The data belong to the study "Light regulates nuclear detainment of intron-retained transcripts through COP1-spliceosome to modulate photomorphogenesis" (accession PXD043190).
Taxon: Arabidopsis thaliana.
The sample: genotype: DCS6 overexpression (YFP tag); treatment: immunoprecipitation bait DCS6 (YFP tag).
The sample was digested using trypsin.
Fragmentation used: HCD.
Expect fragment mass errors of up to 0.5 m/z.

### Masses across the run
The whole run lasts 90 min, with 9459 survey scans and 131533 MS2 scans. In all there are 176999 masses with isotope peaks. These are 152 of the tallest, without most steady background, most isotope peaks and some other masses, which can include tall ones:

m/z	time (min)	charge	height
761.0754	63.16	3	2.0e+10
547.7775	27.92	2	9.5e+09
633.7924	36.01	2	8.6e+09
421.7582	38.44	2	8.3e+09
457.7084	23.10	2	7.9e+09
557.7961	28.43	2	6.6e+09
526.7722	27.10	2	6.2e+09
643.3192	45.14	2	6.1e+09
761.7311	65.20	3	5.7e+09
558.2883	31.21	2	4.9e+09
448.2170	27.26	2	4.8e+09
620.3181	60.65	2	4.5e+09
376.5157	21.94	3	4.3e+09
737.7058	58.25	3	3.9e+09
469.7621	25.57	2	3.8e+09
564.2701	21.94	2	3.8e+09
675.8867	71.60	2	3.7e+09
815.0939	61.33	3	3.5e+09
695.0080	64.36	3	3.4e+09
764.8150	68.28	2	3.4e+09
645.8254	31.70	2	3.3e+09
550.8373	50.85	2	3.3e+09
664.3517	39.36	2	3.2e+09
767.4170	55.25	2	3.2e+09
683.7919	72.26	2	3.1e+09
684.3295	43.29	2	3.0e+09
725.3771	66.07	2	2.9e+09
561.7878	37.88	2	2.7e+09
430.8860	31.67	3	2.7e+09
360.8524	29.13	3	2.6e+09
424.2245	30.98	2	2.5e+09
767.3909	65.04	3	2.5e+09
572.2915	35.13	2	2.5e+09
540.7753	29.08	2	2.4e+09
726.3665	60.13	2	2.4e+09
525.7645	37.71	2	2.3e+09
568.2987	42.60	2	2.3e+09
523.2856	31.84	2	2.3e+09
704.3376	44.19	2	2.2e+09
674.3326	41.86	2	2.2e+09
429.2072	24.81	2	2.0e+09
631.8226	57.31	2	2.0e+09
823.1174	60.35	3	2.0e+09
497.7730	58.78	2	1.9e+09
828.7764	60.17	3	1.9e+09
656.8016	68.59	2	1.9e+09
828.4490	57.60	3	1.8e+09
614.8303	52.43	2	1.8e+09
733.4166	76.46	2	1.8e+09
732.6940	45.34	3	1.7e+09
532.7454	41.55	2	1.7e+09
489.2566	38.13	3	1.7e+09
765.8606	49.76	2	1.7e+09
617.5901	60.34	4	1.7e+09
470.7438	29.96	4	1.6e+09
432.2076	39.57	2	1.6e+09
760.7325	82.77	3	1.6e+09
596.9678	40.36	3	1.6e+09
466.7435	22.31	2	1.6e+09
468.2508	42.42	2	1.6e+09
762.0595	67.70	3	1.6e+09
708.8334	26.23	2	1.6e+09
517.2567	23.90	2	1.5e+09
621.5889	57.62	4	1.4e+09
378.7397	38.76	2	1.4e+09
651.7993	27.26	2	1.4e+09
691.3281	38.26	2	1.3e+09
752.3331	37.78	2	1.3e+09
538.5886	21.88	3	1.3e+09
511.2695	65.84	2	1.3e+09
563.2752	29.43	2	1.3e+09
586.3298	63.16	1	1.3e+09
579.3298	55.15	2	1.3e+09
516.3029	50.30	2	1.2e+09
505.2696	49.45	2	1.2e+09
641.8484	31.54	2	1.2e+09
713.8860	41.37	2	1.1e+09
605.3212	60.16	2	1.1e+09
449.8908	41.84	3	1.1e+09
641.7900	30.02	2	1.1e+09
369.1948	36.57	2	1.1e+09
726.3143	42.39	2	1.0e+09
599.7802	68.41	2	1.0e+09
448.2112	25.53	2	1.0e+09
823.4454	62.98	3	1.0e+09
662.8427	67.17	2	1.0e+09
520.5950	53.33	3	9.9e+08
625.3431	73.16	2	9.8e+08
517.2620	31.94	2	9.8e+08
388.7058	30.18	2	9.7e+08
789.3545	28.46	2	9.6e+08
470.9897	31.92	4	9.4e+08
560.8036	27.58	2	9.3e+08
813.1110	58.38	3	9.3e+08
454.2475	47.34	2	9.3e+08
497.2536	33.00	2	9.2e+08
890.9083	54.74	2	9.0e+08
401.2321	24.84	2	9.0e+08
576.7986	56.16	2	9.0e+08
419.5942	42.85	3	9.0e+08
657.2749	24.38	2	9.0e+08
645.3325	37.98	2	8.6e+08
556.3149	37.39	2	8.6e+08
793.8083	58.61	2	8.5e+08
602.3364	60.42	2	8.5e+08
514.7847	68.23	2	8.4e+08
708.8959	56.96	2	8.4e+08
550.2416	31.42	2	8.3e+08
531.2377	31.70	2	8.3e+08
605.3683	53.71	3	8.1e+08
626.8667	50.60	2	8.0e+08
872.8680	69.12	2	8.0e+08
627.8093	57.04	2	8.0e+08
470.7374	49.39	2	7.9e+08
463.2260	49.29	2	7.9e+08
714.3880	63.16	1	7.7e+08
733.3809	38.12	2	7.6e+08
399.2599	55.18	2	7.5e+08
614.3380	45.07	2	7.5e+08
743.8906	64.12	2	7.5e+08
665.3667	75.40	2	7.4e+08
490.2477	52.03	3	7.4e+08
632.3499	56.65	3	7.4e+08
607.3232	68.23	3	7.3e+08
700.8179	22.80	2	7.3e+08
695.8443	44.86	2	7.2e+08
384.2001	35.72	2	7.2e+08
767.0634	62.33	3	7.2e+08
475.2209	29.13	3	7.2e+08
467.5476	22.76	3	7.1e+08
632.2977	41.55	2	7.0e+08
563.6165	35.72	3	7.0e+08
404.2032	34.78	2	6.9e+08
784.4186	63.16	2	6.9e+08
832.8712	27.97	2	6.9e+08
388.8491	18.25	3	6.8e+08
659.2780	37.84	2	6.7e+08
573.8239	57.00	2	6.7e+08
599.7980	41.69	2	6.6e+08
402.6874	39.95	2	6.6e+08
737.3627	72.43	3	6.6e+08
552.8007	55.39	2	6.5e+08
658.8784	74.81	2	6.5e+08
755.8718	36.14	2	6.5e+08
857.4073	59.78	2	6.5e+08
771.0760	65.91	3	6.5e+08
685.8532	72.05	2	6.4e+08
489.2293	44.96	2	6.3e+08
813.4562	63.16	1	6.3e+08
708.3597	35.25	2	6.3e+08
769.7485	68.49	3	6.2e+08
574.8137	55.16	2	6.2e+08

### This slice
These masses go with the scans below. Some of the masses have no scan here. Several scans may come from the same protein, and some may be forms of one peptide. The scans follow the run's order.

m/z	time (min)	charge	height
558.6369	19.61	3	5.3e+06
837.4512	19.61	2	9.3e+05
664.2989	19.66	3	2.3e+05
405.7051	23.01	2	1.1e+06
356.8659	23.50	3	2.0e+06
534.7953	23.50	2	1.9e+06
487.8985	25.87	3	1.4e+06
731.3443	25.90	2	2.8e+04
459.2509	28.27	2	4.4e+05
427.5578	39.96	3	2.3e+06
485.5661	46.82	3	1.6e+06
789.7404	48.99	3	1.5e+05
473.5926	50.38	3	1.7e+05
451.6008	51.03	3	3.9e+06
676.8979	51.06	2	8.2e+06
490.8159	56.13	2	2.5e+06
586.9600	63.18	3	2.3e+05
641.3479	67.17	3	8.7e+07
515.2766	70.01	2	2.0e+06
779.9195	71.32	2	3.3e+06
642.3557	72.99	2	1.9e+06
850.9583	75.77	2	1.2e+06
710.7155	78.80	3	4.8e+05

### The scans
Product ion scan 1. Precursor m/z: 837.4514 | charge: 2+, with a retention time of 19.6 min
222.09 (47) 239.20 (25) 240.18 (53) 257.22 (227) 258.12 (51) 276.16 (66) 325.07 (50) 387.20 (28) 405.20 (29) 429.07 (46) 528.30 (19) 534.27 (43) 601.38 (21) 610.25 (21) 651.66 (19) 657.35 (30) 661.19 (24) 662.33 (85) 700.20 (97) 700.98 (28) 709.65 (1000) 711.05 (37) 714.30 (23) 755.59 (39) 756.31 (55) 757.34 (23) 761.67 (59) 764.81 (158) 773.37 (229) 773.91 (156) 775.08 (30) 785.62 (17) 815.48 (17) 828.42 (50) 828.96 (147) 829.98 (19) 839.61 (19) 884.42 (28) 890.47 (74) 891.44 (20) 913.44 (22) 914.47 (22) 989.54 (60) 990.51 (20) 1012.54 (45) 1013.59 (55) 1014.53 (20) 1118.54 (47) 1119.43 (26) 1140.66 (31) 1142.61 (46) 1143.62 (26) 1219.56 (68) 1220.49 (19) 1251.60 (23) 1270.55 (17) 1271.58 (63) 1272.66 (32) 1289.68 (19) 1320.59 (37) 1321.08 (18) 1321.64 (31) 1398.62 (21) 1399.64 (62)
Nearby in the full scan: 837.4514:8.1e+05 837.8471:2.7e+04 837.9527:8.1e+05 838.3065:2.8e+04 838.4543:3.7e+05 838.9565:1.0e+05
Proposed peptide: KKPTTEVEVKEEEK
Confidence: confident
From: Dehydrin ERD14 (ERD14, P42763)
Matched peaks: 239.20: b2-H2O+, 240.18: b2-NH3+, 257.22: b2+, 276.16: y2+, 387.20: y3-H2O+, 405.20: y3+, 534.27: y4+, 657.35: a6+, 662.33: y5+, 700.20: b12++ or y12-H2O++, 709.65: y12++, 773.37: y13++, 828.42: parent-H2O++, 890.47: y7+, 891.44: y7+ M+1, 913.44: b8+, 989.54: y8+, 990.51: y8+ M+1, 1012.54: b9+, 1118.54: y9+, 1119.43: y9+ M+1, 1140.66: b10+, 1219.56: y10+, 1220.49: y10+ M+1, 1320.59: y11+, 1398.62: b12+, 1399.64: y12-H2O+

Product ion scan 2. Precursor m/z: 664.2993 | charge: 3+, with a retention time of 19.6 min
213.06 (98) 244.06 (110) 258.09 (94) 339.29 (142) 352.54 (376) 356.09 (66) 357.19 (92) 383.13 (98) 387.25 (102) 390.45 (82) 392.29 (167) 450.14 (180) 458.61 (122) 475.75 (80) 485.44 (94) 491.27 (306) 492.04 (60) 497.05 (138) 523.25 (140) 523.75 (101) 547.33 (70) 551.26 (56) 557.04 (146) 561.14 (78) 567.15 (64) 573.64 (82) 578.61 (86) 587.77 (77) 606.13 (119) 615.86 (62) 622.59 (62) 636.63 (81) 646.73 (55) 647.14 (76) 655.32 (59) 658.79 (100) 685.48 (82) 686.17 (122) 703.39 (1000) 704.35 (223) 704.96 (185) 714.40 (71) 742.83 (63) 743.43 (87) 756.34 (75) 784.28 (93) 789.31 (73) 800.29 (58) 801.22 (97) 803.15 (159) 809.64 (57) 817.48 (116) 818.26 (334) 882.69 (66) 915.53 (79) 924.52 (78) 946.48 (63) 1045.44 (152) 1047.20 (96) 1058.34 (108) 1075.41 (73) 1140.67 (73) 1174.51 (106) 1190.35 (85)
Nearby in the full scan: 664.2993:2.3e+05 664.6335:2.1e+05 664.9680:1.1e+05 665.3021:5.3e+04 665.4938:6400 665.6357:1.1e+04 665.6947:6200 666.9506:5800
Proposed peptide: KDLKDNSDEENPDTNEK
Confidence: confident
From: Probable methyltransferase PMT26 (At5g64030, Q8L7V3)
Matched peaks: 244.06: b2+, 258.09: y2-H2O+, 339.29: b3-H2O+, 352.54: y6++, 357.19: b3+, 392.29: b10+++ or b7-H2O++, 458.61: b8++, 485.44: b4+, 491.27: y4+, 523.25: b9++, 587.77: b10++, 606.13: y5+, 703.39: y6+, 704.35: y6+ M+1, 714.40: b6+, 784.28: b7-NH3+, 800.29: y7-NH3+, 801.22: b7+ or b14++, 817.48: y7+, 818.26: y14++, 946.48: y8+, 1045.44: b9+, 1075.41: y9+, 1174.51: b10+, 1190.35: y10+

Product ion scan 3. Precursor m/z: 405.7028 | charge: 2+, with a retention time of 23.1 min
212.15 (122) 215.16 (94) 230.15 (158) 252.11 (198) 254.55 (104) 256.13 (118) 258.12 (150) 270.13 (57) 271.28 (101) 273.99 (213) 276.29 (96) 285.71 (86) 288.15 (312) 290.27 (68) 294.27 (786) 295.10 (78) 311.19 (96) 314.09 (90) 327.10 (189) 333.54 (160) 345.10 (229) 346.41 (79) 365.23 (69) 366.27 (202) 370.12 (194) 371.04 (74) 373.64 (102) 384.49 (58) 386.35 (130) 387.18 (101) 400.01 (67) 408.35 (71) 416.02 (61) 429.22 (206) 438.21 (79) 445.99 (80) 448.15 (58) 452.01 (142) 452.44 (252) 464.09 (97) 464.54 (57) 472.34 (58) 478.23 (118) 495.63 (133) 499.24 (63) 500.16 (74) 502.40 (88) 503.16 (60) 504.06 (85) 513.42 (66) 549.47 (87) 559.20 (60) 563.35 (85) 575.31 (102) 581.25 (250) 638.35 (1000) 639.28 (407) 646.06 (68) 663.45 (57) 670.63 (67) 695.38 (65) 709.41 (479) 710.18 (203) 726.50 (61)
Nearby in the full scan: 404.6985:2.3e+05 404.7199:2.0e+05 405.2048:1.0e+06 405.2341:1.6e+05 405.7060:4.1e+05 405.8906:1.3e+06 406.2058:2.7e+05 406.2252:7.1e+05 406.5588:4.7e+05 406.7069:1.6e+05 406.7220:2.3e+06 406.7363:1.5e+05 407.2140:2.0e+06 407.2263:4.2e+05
Proposed peptide: TAGESAFK
Confidence: confident
From: Linoleate 9S-lipoxygenase 1 (LOX1, Q06327)
Matched peaks: 212.15: b3-H2O+, 230.15: b3+, 276.29: y2-H2O+, 294.27: y2+, 365.23: y3+, 452.44: y4+, 499.24: b6-H2O+, 563.35: y5-H2O+, 581.25: y5+, 638.35: y6+, 639.28: y6+ M+1, 709.41: y7+

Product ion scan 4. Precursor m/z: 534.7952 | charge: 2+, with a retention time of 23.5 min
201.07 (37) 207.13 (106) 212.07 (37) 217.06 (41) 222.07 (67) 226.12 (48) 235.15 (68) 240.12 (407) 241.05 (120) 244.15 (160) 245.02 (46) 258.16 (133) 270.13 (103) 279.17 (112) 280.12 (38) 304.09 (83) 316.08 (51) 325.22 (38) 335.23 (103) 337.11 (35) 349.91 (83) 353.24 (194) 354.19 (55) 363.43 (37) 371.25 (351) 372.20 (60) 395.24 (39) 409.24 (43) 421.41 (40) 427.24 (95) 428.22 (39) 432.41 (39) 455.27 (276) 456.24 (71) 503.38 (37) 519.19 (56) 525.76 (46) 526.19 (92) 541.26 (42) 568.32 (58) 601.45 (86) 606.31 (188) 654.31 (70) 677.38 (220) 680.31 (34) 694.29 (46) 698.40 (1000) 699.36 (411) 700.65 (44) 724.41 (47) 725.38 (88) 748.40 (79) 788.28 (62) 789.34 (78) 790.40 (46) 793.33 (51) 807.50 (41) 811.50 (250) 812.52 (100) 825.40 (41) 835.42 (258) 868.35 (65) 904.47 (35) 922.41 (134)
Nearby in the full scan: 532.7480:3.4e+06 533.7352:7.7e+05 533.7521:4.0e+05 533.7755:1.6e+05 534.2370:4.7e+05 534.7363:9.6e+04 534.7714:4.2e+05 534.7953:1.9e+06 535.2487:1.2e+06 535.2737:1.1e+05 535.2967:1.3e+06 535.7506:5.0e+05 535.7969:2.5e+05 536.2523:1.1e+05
Proposed peptide: EKLPGYHPK
Confidence: confident
From: Dehydrin ERD14 (ERD14, P42763)
Matched peaks: 240.12: b2-H2O+, 244.15: y2+, 258.16: b2+, 349.91: y6++, 353.24: b3-H2O+, 371.25: b3+, 372.20: b3+ M+1, 601.45: y5+, 698.40: y6+, 699.36: y6+ M+1, 807.50: b7-H2O+, 811.50: y7+, 812.52: y7+ M+1, 825.40: b7+, 904.47: b8-H2O+, 922.41: b8+

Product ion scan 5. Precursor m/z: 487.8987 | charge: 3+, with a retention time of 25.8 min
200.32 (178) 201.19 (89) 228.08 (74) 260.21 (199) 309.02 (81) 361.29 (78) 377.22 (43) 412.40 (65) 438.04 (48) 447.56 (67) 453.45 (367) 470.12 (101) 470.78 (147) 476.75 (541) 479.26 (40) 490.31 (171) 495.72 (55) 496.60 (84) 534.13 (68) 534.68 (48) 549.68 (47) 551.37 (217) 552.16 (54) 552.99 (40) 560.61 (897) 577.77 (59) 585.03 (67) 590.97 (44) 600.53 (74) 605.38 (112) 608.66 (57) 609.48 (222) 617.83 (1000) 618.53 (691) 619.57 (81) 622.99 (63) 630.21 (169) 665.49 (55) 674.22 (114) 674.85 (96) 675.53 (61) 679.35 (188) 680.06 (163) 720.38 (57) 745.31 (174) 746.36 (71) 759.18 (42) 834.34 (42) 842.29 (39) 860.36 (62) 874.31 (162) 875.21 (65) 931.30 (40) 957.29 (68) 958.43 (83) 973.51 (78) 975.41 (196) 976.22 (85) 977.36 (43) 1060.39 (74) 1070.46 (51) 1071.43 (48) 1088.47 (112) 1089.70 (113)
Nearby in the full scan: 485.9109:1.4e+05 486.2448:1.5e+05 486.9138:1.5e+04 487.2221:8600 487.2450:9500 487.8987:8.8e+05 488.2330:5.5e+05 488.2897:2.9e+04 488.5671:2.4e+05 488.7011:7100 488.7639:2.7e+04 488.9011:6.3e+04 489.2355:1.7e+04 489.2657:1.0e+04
Proposed peptide: NIDERNDDETLK
Confidence: confident
From: Linoleate 9S-lipoxygenase 1 (LOX1, Q06327)
Matched peaks: 228.08: b2+, 260.21: y2+, 361.29: y3+, 490.31: y4+, 495.72: y8++, 551.37: b9++ or y9-H2O++, 560.61: y9++, 605.38: y5+, 617.83: y10++, 674.22: y11++, 720.38: y6+, 834.34: y7+

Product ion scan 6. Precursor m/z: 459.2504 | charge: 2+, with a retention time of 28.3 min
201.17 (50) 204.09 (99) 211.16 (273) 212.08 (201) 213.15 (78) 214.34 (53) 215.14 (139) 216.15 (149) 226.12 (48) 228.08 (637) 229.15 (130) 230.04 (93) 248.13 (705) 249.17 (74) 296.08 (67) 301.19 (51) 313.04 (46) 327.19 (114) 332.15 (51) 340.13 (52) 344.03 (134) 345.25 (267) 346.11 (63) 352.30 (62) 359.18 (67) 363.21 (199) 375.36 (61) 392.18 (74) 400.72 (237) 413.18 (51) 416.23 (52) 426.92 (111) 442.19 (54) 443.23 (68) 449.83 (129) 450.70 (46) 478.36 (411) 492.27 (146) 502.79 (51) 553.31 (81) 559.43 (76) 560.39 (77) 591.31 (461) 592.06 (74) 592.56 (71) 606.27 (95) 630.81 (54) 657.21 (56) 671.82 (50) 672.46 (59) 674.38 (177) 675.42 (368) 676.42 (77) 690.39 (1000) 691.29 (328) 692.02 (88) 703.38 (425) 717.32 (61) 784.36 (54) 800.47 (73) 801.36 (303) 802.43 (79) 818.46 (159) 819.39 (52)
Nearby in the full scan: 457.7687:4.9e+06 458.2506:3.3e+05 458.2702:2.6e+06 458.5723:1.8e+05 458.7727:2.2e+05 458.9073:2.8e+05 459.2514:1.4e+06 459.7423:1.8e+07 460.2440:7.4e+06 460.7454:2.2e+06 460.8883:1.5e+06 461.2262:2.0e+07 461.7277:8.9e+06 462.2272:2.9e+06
Proposed peptide: VQVIDDTK
Confidence: confident
From: Large ribosomal subunit protein uL18c (RPL18, Q9SX68)
Matched peaks: 211.16: b2-NH3+, 228.08: b2+, 248.13: y2+, 327.19: b3+, 363.21: y3+, 400.72: y7-H2O++, 478.36: y4+, 591.31: y5+, 672.46: y6-H2O+, 690.39: y6+, 691.29: y6+ M+1, 800.47: y7-H2O+, 818.46: y7+, 819.39: y7+ M+1

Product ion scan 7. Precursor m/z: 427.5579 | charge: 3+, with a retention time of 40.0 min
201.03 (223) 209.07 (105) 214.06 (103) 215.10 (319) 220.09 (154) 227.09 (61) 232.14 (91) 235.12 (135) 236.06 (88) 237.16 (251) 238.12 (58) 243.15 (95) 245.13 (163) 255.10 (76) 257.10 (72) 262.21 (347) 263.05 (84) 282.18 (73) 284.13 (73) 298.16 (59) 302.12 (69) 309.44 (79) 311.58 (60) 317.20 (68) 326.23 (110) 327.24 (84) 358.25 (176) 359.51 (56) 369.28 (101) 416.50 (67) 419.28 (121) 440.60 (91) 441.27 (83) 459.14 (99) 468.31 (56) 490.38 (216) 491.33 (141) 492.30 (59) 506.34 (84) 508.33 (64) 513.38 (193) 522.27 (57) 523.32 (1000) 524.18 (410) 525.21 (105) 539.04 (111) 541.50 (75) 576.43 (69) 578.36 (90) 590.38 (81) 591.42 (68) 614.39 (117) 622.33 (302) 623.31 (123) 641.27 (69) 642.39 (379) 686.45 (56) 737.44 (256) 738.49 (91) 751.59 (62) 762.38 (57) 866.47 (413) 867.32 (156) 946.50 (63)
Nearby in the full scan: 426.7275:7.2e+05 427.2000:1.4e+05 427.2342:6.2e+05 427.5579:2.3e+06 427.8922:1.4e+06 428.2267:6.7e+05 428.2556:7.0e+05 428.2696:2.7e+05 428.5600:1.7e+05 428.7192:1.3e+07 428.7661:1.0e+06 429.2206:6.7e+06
Proposed peptide: SLTLEDVPGHGR
Confidence: confident
From: Linoleate 9S-lipoxygenase 1 (LOX1, Q06327)
Matched peaks: 201.03: b2+, 232.14: y2+, 262.21: y5++, 302.12: b3+, 369.28: y3+, 419.28: b8-H2O++, 490.38: y9++, 523.32: y5+, 524.18: y5+ M+1, 622.33: y6+, 623.31: y6+ M+1, 737.44: y7+, 738.49: y7+ M+1, 866.47: y8+, 867.32: y8+ M+1

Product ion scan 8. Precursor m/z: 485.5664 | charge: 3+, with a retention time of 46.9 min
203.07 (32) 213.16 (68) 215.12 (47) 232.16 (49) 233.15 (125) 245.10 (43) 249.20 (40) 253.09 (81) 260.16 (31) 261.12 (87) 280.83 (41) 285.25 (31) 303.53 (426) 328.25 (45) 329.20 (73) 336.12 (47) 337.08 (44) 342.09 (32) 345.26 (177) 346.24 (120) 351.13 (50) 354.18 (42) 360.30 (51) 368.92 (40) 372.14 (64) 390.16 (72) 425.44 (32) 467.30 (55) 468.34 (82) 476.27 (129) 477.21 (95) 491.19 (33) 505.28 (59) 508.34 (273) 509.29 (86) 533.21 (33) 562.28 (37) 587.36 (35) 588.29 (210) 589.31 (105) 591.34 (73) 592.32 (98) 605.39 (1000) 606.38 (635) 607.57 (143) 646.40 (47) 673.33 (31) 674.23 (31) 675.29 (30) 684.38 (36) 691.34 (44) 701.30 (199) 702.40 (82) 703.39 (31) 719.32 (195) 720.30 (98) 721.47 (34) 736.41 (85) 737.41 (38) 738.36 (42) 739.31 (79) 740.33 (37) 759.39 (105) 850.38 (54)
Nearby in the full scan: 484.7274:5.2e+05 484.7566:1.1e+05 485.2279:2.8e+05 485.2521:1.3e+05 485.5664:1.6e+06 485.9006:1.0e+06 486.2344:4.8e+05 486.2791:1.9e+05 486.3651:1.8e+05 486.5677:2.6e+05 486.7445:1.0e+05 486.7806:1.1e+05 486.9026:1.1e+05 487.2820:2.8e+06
Proposed peptide: DHHDTLMPYLGR
Confidence: confident
From: Linoleate 9S-lipoxygenase 1 (LOX1, Q06327)
Matched peaks: 215.12: y2-NH3+, 232.16: y2+, 253.09: b2+, 303.53: b5++ or y5++, 328.25: y3-NH3+, 345.26: y3+, 368.92: y6++, 372.14: b3-H2O+, 390.16: b3+, 505.28: b4+, 508.34: y4+, 509.29: y4+ M+1, 587.36: y5-H2O+, 588.29: b5-H2O+, 589.31: b5-H2O+ M+1, 605.39: y5+, 701.30: b6-H2O+, 702.40: b6-H2O+ M+1, 719.32: b6+, 720.30: b6+ M+1, 736.41: y6+, 737.41: y6+ M+1, 850.38: b7+

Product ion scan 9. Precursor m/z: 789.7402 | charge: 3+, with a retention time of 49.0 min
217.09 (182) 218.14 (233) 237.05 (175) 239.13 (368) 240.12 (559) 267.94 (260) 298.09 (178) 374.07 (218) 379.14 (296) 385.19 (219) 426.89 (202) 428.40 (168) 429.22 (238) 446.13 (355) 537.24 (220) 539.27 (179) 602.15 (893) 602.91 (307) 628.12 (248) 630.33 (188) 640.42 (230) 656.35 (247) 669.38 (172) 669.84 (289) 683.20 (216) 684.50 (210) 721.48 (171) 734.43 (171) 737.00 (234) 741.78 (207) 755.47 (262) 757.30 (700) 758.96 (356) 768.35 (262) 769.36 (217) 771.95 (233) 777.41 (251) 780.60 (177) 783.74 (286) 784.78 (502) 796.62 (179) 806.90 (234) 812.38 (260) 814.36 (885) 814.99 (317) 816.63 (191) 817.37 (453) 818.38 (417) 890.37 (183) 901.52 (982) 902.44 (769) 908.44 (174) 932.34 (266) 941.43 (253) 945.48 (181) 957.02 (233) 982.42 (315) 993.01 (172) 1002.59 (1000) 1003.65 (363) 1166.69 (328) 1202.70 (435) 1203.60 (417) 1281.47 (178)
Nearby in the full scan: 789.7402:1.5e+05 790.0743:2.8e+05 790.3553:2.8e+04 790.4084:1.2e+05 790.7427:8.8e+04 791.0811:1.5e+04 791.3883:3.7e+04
Proposed peptide: KQKPISEEFDYTSGPTIEVAK
Confidence: confident
From: Large ribosomal subunit protein uL18c (RPL18, Q9SX68)
Matched peaks: 218.14: y2+, 239.13: b2-H2O+, 240.12: b2-NH3+, 298.09: b5++, 379.14: y7++, 385.19: b3+, 429.22: y4-NH3+, 446.13: y4+, 602.15: b10++, 683.20: b11++, 684.50: b18+++, 757.30: y7+, 768.35: b13-H2O++, 777.41: b13++, 783.74: parent-H2O+++, 814.36: y8+, 901.52: y9+, 1002.59: y10+, 1003.65: y10+ M+1, 1202.70: b10+, 1203.60: b10+ M+1

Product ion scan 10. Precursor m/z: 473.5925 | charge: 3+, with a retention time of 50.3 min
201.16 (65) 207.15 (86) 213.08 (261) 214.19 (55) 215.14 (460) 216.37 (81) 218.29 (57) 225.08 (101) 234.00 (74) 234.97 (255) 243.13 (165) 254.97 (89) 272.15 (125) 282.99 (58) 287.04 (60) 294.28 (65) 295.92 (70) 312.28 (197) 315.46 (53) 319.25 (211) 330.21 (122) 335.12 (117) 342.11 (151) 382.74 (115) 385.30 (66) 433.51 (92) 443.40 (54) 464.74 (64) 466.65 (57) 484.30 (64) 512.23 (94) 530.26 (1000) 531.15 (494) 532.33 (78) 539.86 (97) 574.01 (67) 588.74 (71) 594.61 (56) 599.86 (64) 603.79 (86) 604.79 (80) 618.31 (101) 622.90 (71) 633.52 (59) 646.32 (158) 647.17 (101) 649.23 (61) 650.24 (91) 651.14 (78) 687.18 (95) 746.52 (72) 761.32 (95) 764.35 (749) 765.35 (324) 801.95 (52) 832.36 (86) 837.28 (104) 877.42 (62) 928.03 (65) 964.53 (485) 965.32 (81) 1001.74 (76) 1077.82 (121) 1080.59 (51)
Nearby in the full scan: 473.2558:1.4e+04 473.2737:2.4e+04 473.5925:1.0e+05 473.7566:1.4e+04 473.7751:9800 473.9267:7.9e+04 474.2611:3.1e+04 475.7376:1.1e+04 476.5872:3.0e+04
Proposed peptide: VIELSLPHPNGDK
Confidence: confident
From: Linoleate 9S-lipoxygenase 1 (LOX1, Q06327)
Matched peaks: 213.08: b2+, 319.25: y3+, 342.11: b3+, 382.74: y7++, 512.23: y5-H2O+, 530.26: y5+, 603.79: y11++, 650.24: y6-NH3+, 764.35: y7+, 765.35: y7+ M+1, 877.42: y8+, 964.53: y9+, 1077.82: y10+

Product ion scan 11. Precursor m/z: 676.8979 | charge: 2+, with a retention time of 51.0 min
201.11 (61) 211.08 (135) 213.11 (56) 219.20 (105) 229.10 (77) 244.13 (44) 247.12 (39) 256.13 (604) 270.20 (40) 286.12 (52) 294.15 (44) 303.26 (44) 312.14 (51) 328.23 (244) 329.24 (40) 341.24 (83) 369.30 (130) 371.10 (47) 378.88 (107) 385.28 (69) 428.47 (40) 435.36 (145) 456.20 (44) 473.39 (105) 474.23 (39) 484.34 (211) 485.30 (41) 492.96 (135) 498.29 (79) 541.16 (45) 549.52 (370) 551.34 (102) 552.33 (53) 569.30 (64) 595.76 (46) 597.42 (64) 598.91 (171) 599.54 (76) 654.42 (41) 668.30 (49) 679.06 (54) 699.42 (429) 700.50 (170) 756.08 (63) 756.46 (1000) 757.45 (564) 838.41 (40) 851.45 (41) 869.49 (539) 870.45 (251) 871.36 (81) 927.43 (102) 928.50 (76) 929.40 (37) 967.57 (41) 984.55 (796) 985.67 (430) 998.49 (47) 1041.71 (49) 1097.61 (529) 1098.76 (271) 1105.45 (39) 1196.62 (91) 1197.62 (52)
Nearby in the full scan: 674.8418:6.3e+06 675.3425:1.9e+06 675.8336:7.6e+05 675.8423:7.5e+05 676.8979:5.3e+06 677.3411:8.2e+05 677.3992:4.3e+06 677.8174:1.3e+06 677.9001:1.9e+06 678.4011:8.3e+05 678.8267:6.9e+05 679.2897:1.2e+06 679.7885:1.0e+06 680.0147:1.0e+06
Proposed peptide: GVVLDLGPEGIKR
Confidence: confident
From: Anthranilate phosphoribosyltransferase, chloroplastic (PAT1, Q02166)
Matched peaks: 256.13: b3+, 286.12: y2-NH3+, 303.26: y2+, 341.24: a4+, 369.30: b4+, 378.88: y7++, 435.36: y8++, 473.39: y4+, 474.23: y4+ M+1, 484.34: b5+, 485.30: b5+ M+1, 492.96: y9++, 549.52: y10++, 597.42: b6+, 598.91: y11++, 654.42: b7+, 699.42: y6+, 700.50: y6+ M+1, 756.46: y7+, 757.45: y7+ M+1, 851.45: y8-H2O+, 869.49: y8+, 870.45: y8+ M+1, 967.57: y9-NH3+, 984.55: y9+, 985.67: y9+ M+1, 1097.61: y10+, 1098.76: y10+ M+1, 1196.62: y11+, 1197.62: y11+ M+1

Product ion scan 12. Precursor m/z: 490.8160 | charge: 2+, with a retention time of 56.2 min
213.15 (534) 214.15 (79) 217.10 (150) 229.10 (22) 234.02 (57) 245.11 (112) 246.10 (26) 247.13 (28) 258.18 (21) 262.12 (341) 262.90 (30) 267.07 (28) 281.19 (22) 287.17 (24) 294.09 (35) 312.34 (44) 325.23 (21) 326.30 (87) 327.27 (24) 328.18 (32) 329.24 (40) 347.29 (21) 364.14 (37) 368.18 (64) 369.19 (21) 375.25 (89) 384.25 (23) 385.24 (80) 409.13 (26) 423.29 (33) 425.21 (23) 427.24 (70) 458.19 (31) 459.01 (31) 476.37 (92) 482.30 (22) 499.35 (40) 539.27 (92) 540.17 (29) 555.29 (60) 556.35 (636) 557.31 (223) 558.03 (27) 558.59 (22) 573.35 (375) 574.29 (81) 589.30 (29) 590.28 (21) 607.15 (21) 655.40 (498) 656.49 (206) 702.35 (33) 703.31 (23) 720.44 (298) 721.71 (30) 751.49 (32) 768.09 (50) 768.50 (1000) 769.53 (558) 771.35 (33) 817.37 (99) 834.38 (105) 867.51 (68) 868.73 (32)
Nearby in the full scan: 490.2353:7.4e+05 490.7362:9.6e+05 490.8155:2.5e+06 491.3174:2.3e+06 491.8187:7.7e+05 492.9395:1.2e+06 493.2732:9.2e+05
Proposed peptide: LVLVGNPLR
Confidence: confident
From: Leucine-rich repeat protein contains similarity to elicitor-inducible receptor EIR (Q9LUQ2)
Matched peaks: 213.15: b2+, 326.30: b3+, 385.24: y3+, 499.35: y4+, 539.27: y5-NH3+, 540.17: y5-NH3+ M+1, 556.35: y5+, 557.31: y5+ M+1, 655.40: y6+, 656.49: y6+ M+1, 751.49: y7-NH3+, 768.50: y7+, 769.53: y7+ M+1, 867.51: y8+

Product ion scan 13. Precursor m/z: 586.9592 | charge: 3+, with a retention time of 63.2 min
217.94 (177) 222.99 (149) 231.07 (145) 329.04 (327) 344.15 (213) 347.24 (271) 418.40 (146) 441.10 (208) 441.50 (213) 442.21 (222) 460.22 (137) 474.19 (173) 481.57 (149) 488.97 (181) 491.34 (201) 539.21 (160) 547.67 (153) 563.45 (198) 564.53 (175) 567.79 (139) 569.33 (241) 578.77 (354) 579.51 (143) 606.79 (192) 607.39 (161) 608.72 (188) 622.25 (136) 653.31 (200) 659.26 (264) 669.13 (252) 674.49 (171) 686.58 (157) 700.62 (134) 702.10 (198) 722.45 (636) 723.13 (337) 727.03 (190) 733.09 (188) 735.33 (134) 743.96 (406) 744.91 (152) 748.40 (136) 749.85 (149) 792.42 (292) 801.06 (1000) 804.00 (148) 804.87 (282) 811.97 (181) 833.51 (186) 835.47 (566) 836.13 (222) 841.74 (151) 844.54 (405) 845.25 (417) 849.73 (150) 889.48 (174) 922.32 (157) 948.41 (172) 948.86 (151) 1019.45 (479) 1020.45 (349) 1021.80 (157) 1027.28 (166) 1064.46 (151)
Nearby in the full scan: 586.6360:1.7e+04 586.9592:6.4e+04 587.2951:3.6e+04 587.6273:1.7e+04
Proposed peptide: ASNDQSHAILDFIEAK
Confidence: confident
From: Alkaline/neutral invertase E, chloroplastic (INVE, Q9FK88)
Matched peaks: 347.24: y3+, 418.40: y7++, 460.22: y4+, 578.77: y10++, 607.39: y5+, 622.25: y11++, 686.58: y12++, 722.45: y6+, 743.96: y13++, 801.06: y14++, 835.47: y7+, 844.54: y15++, 948.41: y8+, 1019.45: y9+, 1020.45: y9+ M+1

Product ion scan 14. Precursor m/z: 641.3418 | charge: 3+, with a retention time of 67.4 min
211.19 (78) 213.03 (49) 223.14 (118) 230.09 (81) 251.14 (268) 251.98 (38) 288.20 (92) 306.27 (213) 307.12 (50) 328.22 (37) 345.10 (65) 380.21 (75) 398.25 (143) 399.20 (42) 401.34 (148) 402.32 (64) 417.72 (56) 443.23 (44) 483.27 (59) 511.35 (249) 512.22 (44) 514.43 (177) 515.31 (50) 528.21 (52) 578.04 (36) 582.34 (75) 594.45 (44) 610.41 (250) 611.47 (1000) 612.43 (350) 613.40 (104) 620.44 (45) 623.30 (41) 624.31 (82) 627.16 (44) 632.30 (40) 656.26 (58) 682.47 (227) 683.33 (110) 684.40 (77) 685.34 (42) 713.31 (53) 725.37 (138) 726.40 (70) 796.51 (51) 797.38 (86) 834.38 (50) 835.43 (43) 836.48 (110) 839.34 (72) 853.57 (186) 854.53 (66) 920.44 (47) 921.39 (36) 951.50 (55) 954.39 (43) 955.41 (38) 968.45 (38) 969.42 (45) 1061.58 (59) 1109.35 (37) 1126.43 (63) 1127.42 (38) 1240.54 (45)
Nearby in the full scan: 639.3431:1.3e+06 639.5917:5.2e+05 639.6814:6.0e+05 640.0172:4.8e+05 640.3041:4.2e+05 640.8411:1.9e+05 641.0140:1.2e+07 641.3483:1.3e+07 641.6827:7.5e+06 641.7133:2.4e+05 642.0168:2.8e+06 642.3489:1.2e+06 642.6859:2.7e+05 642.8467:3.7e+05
Proposed peptide: HLFLVDNDDGNAPLLIR
Confidence: confident
From: Alpha/beta-Hydrolases superfamily protein (At4g25770, F4JTD8)
Matched peaks: 223.14: a2+, 251.14: b2+, 288.20: y2+, 380.21: b3-H2O+, 398.25: b3+, 399.20: b3+ M+1, 401.34: y3+, 511.35: b4+, 512.22: b4+ M+1, 514.43: y4+, 515.31: y4+ M+1, 594.45: y5-NH3+, 610.41: b5+, 611.47: y5+, 612.43: y5+ M+1, 682.47: y6+, 683.33: y6+ M+1, 725.37: b6+, 726.40: b6+ M+1, 796.51: y7+, 836.48: y15++, 853.57: y8+, 854.53: y8+ M+1, 1240.54: b11+

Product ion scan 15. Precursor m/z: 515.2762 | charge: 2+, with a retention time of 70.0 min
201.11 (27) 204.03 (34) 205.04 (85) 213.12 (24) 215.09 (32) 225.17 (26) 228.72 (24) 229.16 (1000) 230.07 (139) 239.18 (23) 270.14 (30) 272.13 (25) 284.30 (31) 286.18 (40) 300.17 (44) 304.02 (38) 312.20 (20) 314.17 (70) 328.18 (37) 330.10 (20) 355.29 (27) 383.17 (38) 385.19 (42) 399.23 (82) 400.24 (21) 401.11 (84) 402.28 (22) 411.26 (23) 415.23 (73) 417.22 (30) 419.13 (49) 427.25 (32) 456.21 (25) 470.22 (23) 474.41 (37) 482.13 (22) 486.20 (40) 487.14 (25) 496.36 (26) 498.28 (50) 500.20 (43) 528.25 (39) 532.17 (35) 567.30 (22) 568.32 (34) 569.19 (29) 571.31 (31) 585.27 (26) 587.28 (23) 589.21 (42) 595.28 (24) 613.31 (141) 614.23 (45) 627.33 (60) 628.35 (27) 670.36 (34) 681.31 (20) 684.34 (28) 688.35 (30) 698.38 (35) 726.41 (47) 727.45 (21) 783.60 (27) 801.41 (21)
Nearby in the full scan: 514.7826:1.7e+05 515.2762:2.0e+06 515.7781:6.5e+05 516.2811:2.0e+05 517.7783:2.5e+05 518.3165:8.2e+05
Proposed peptide: VEGLVDAVDI
Confidence: confident
From: Anthranilate phosphoribosyltransferase, chloroplastic (PAT1, Q02166)
Matched peaks: 201.11: a2+, 229.16: b2+, 286.18: b3+, 328.18: y3-H2O+, 399.23: b4+, 417.22: y4+, 498.28: b5+, 532.17: y5+, 595.28: b6-H2O+, 613.31: b6+, 614.23: b6+ M+1, 684.34: b7+, 726.41: y7-H2O+, 727.45: y7-H2O+ M+1, 801.41: y8+

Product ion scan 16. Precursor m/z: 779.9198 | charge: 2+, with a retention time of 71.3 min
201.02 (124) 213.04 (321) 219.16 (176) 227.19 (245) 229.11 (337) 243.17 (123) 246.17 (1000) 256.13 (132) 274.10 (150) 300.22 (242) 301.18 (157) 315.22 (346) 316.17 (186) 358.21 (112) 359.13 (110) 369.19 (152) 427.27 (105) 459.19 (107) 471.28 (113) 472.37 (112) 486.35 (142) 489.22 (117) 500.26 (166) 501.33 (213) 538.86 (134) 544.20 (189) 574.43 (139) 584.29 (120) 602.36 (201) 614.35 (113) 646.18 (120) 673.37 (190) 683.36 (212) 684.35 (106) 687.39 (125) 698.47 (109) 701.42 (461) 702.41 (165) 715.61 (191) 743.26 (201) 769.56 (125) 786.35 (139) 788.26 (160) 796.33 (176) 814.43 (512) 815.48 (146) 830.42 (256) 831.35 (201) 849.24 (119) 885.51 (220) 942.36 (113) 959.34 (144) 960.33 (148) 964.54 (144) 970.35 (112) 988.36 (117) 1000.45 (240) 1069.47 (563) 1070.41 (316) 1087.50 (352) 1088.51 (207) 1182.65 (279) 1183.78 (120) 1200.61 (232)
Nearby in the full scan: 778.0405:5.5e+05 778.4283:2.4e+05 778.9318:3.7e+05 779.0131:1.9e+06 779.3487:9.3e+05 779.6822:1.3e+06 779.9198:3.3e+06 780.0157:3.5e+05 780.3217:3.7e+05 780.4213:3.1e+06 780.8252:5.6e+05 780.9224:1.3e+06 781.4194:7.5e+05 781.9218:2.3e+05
Proposed peptide: VLSGESGAIADSLILN
Confidence: confident
From: Anthranilate phosphoribosyltransferase, chloroplastic (PAT1, Q02166)
Matched peaks: 213.04: b2+, 229.11: y2-NH3+, 246.17: y2+, 300.22: b3+, 486.35: b5+, 602.36: a7+, 673.37: a8+, 683.36: b8-H2O+, 684.35: b8-H2O+ M+1, 701.42: b8+, 702.41: b8+ M+1, 796.33: b9-H2O+, 814.43: b9+, 815.48: b9+ M+1, 885.51: b10+, 1000.45: b11+, 1069.47: b12-H2O+, 1070.41: b12-H2O+ M+1, 1087.50: b12+, 1088.51: b12+ M+1, 1182.65: b13-H2O+, 1183.78: b13-H2O+ M+1, 1200.61: b13+

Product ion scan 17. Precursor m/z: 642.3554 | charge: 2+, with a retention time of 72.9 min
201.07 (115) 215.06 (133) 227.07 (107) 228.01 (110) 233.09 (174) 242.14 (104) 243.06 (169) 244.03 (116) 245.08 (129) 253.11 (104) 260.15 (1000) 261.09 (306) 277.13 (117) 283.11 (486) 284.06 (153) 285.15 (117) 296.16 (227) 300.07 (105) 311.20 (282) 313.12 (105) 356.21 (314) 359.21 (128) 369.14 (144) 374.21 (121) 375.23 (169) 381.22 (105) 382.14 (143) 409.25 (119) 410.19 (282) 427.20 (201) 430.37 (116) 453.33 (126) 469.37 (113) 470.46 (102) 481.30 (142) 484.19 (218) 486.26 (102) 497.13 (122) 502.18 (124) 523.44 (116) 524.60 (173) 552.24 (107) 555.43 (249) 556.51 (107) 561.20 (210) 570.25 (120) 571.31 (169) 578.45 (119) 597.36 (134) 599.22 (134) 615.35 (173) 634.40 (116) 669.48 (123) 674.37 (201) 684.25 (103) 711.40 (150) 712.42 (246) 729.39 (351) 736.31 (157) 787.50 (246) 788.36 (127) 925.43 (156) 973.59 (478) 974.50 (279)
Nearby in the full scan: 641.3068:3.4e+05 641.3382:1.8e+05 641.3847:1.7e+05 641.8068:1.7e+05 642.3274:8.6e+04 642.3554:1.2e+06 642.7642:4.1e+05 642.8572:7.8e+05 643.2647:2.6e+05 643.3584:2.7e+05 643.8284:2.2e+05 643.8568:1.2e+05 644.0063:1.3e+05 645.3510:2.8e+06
Proposed peptide: EMLAGLNPVVIQ
Confidence: confident
From: Linoleate 9S-lipoxygenase 1 (LOX1, Q06327)
Matched peaks: 233.09: a2+, 242.14: y2-H2O+, 243.06: b2-H2O+, 260.15: y2+, 356.21: b3-H2O+, 359.21: y3+, 374.21: b3+, 427.20: b4-H2O+, 484.19: b5-H2O+, 502.18: b5+, 555.43: y5+, 556.51: y5+ M+1, 597.36: b6-H2O+, 615.35: b6+, 669.48: y6+, 711.40: b7-H2O+, 729.39: b7+, 925.43: b9+

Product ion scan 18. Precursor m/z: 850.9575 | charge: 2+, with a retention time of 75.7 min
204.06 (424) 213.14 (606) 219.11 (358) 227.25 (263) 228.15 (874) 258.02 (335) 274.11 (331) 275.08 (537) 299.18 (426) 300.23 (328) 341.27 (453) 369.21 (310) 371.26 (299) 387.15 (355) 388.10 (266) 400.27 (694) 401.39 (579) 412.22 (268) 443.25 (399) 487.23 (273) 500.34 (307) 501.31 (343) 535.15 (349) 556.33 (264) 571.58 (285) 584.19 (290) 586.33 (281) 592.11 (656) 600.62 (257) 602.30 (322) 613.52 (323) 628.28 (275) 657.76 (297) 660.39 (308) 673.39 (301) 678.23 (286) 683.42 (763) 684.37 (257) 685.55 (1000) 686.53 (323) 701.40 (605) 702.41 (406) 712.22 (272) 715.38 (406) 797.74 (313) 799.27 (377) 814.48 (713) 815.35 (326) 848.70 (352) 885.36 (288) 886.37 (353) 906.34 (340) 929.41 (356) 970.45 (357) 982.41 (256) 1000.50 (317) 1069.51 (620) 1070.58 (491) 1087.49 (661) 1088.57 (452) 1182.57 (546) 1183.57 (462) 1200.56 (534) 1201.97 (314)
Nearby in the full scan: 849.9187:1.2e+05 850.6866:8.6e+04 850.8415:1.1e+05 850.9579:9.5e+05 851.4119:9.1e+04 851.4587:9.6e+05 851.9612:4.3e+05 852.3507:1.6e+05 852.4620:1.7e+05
Against scan 16, the neutral mass is about 142.08 Da heavier. Recurring here: that scan's b2+, b9+, b10+, b12+ and b13+.
Proposed peptide: VLSGESGAIADSLILNAA
Confidence: confident
From: Anthranilate phosphoribosyltransferase, chloroplastic (PAT1, Q02166)
Matched peaks: 213.14: b2+, 275.08: y3+, 371.26: y4-NH3+, 501.31: y5+, 701.40: y7+, 814.48: b9+, 815.35: b9+ M+1, 885.36: b10+, 982.41: b11-H2O+, 1000.50: y10+, 1069.51: b12-H2O+, 1070.58: b12-H2O+ M+1, 1087.49: b12+, 1088.57: b12+ M+1, 1182.57: b13-H2O+, 1183.57: b13-H2O+ M+1, 1200.56: b13+

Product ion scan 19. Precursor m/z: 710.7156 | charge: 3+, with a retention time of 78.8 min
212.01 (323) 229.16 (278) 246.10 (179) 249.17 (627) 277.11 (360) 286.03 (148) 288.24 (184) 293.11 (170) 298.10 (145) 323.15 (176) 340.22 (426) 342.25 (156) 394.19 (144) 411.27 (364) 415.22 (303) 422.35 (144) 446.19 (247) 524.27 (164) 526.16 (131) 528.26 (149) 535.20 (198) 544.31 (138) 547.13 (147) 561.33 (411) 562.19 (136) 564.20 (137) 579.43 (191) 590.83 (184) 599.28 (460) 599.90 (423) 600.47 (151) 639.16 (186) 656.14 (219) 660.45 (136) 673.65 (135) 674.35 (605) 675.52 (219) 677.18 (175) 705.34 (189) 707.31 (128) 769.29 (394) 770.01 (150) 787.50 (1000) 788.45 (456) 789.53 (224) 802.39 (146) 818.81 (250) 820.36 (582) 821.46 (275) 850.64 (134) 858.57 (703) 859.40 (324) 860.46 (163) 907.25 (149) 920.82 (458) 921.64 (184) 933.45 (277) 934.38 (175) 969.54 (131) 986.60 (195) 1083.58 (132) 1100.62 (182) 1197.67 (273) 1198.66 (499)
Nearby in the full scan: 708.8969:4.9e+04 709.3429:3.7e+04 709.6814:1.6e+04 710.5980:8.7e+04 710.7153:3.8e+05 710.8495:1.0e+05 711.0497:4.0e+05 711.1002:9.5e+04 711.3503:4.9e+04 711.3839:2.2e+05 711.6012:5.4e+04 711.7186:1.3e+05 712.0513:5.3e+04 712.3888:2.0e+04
Proposed peptide: IYEEGIDLPNQALIDSIVK
Confidence: confident
From: Linoleate 9S-lipoxygenase 1 (LOX1, Q06327)
Matched peaks: 229.16: y2-NH3+, 246.10: y2+, 249.17: a2+, 277.11: b2+, 342.25: y3-NH3+, 446.19: y4+, 535.20: b4+, 544.31: y5-NH3+, 561.33: y5+, 562.19: y5+ M+1, 599.28: y11++, 656.14: y12++, 674.35: y6+, 675.52: y6+ M+1, 705.34: b6+, 770.01: y14++, 787.50: y7+, 788.45: y7+ M+1, 802.39: b7-H2O+, 820.36: b7+, 821.46: b7+ M+1, 858.57: y8+, 859.40: y8+ M+1, 933.45: b8+, 934.38: b8+ M+1, 969.54: y9-NH3+, 986.60: y9+, 1083.58: y10-NH3+, 1100.62: y10+, 1197.67: y11+

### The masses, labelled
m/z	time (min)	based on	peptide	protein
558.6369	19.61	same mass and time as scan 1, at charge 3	KKPTTEVEVKEEEK	ERD14
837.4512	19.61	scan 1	KKPTTEVEVKEEEK	ERD14
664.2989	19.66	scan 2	KDLKDNSDEENPDTNEK	At5g64030
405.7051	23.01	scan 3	TAGESAFK	LOX1
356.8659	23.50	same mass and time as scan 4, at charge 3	EKLPGYHPK	ERD14
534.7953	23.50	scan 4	EKLPGYHPK	ERD14
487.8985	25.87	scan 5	NIDERNDDETLK	LOX1
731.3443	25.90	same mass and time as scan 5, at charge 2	NIDERNDDETLK	LOX1
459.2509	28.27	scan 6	VQVIDDTK	RPL18
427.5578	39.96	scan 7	SLTLEDVPGHGR	LOX1
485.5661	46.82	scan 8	DHHDTLMPYLGR	LOX1
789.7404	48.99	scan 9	KQKPISEEFDYTSGPTIEVAK	RPL18
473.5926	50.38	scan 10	VIELSLPHPNGDK	LOX1
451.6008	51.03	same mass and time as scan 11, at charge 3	GVVLDLGPEGIKR	PAT1
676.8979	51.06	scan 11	GVVLDLGPEGIKR	PAT1
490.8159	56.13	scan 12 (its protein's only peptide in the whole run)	LVLVGNPLR	Leucine-rich repeat protein contains similarity to elicitor-inducible receptor EIR (Q9LUQ2) (rests on one peptide)
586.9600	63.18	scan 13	ASNDQSHAILDFIEAK	INVE
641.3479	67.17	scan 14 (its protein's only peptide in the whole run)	HLFLVDNDDGNAPLLIR	Alpha/beta-Hydrolases superfamily protein (F4JTD8) (rests on one peptide)
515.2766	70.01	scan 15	VEGLVDAVDI	PAT1
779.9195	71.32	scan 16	VLSGESGAIADSLILN	PAT1
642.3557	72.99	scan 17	EMLAGLNPVVIQ	LOX1
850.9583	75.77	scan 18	VLSGESGAIADSLILNAA	PAT1
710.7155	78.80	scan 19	IYEEGIDLPNQALIDSIVK	LOX1

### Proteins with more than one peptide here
- Scans 1 and 4: 2 peptides of Dehydrin ERD14 (ERD14, P42763). These scans cover residues 102-115 and 166-174 of its 185 residues.
- Scans 3, 5, 7, 8, 10, 17 and 19: 7 peptides of Linoleate 9S-lipoxygenase 1 (LOX1, Q06327). These scans cover residues 91-98, 127-138, 308-326, 369-380, 430-441, 468-480 and 816-827 of its 859 residues.
- Scans 6 and 9: 2 peptides of Large ribosomal subunit protein uL18c (RPL18, Q9SX68). These scans cover residues 88-95 and 105-125 of its 170 residues.
- Scans 11, 15, 16 and 18: 4 peptides of Anthranilate phosphoribosyltransferase, chloroplastic (PAT1, Q02166). These scans cover residues 173-182, 232-244 and 381-398 of its 444 residues.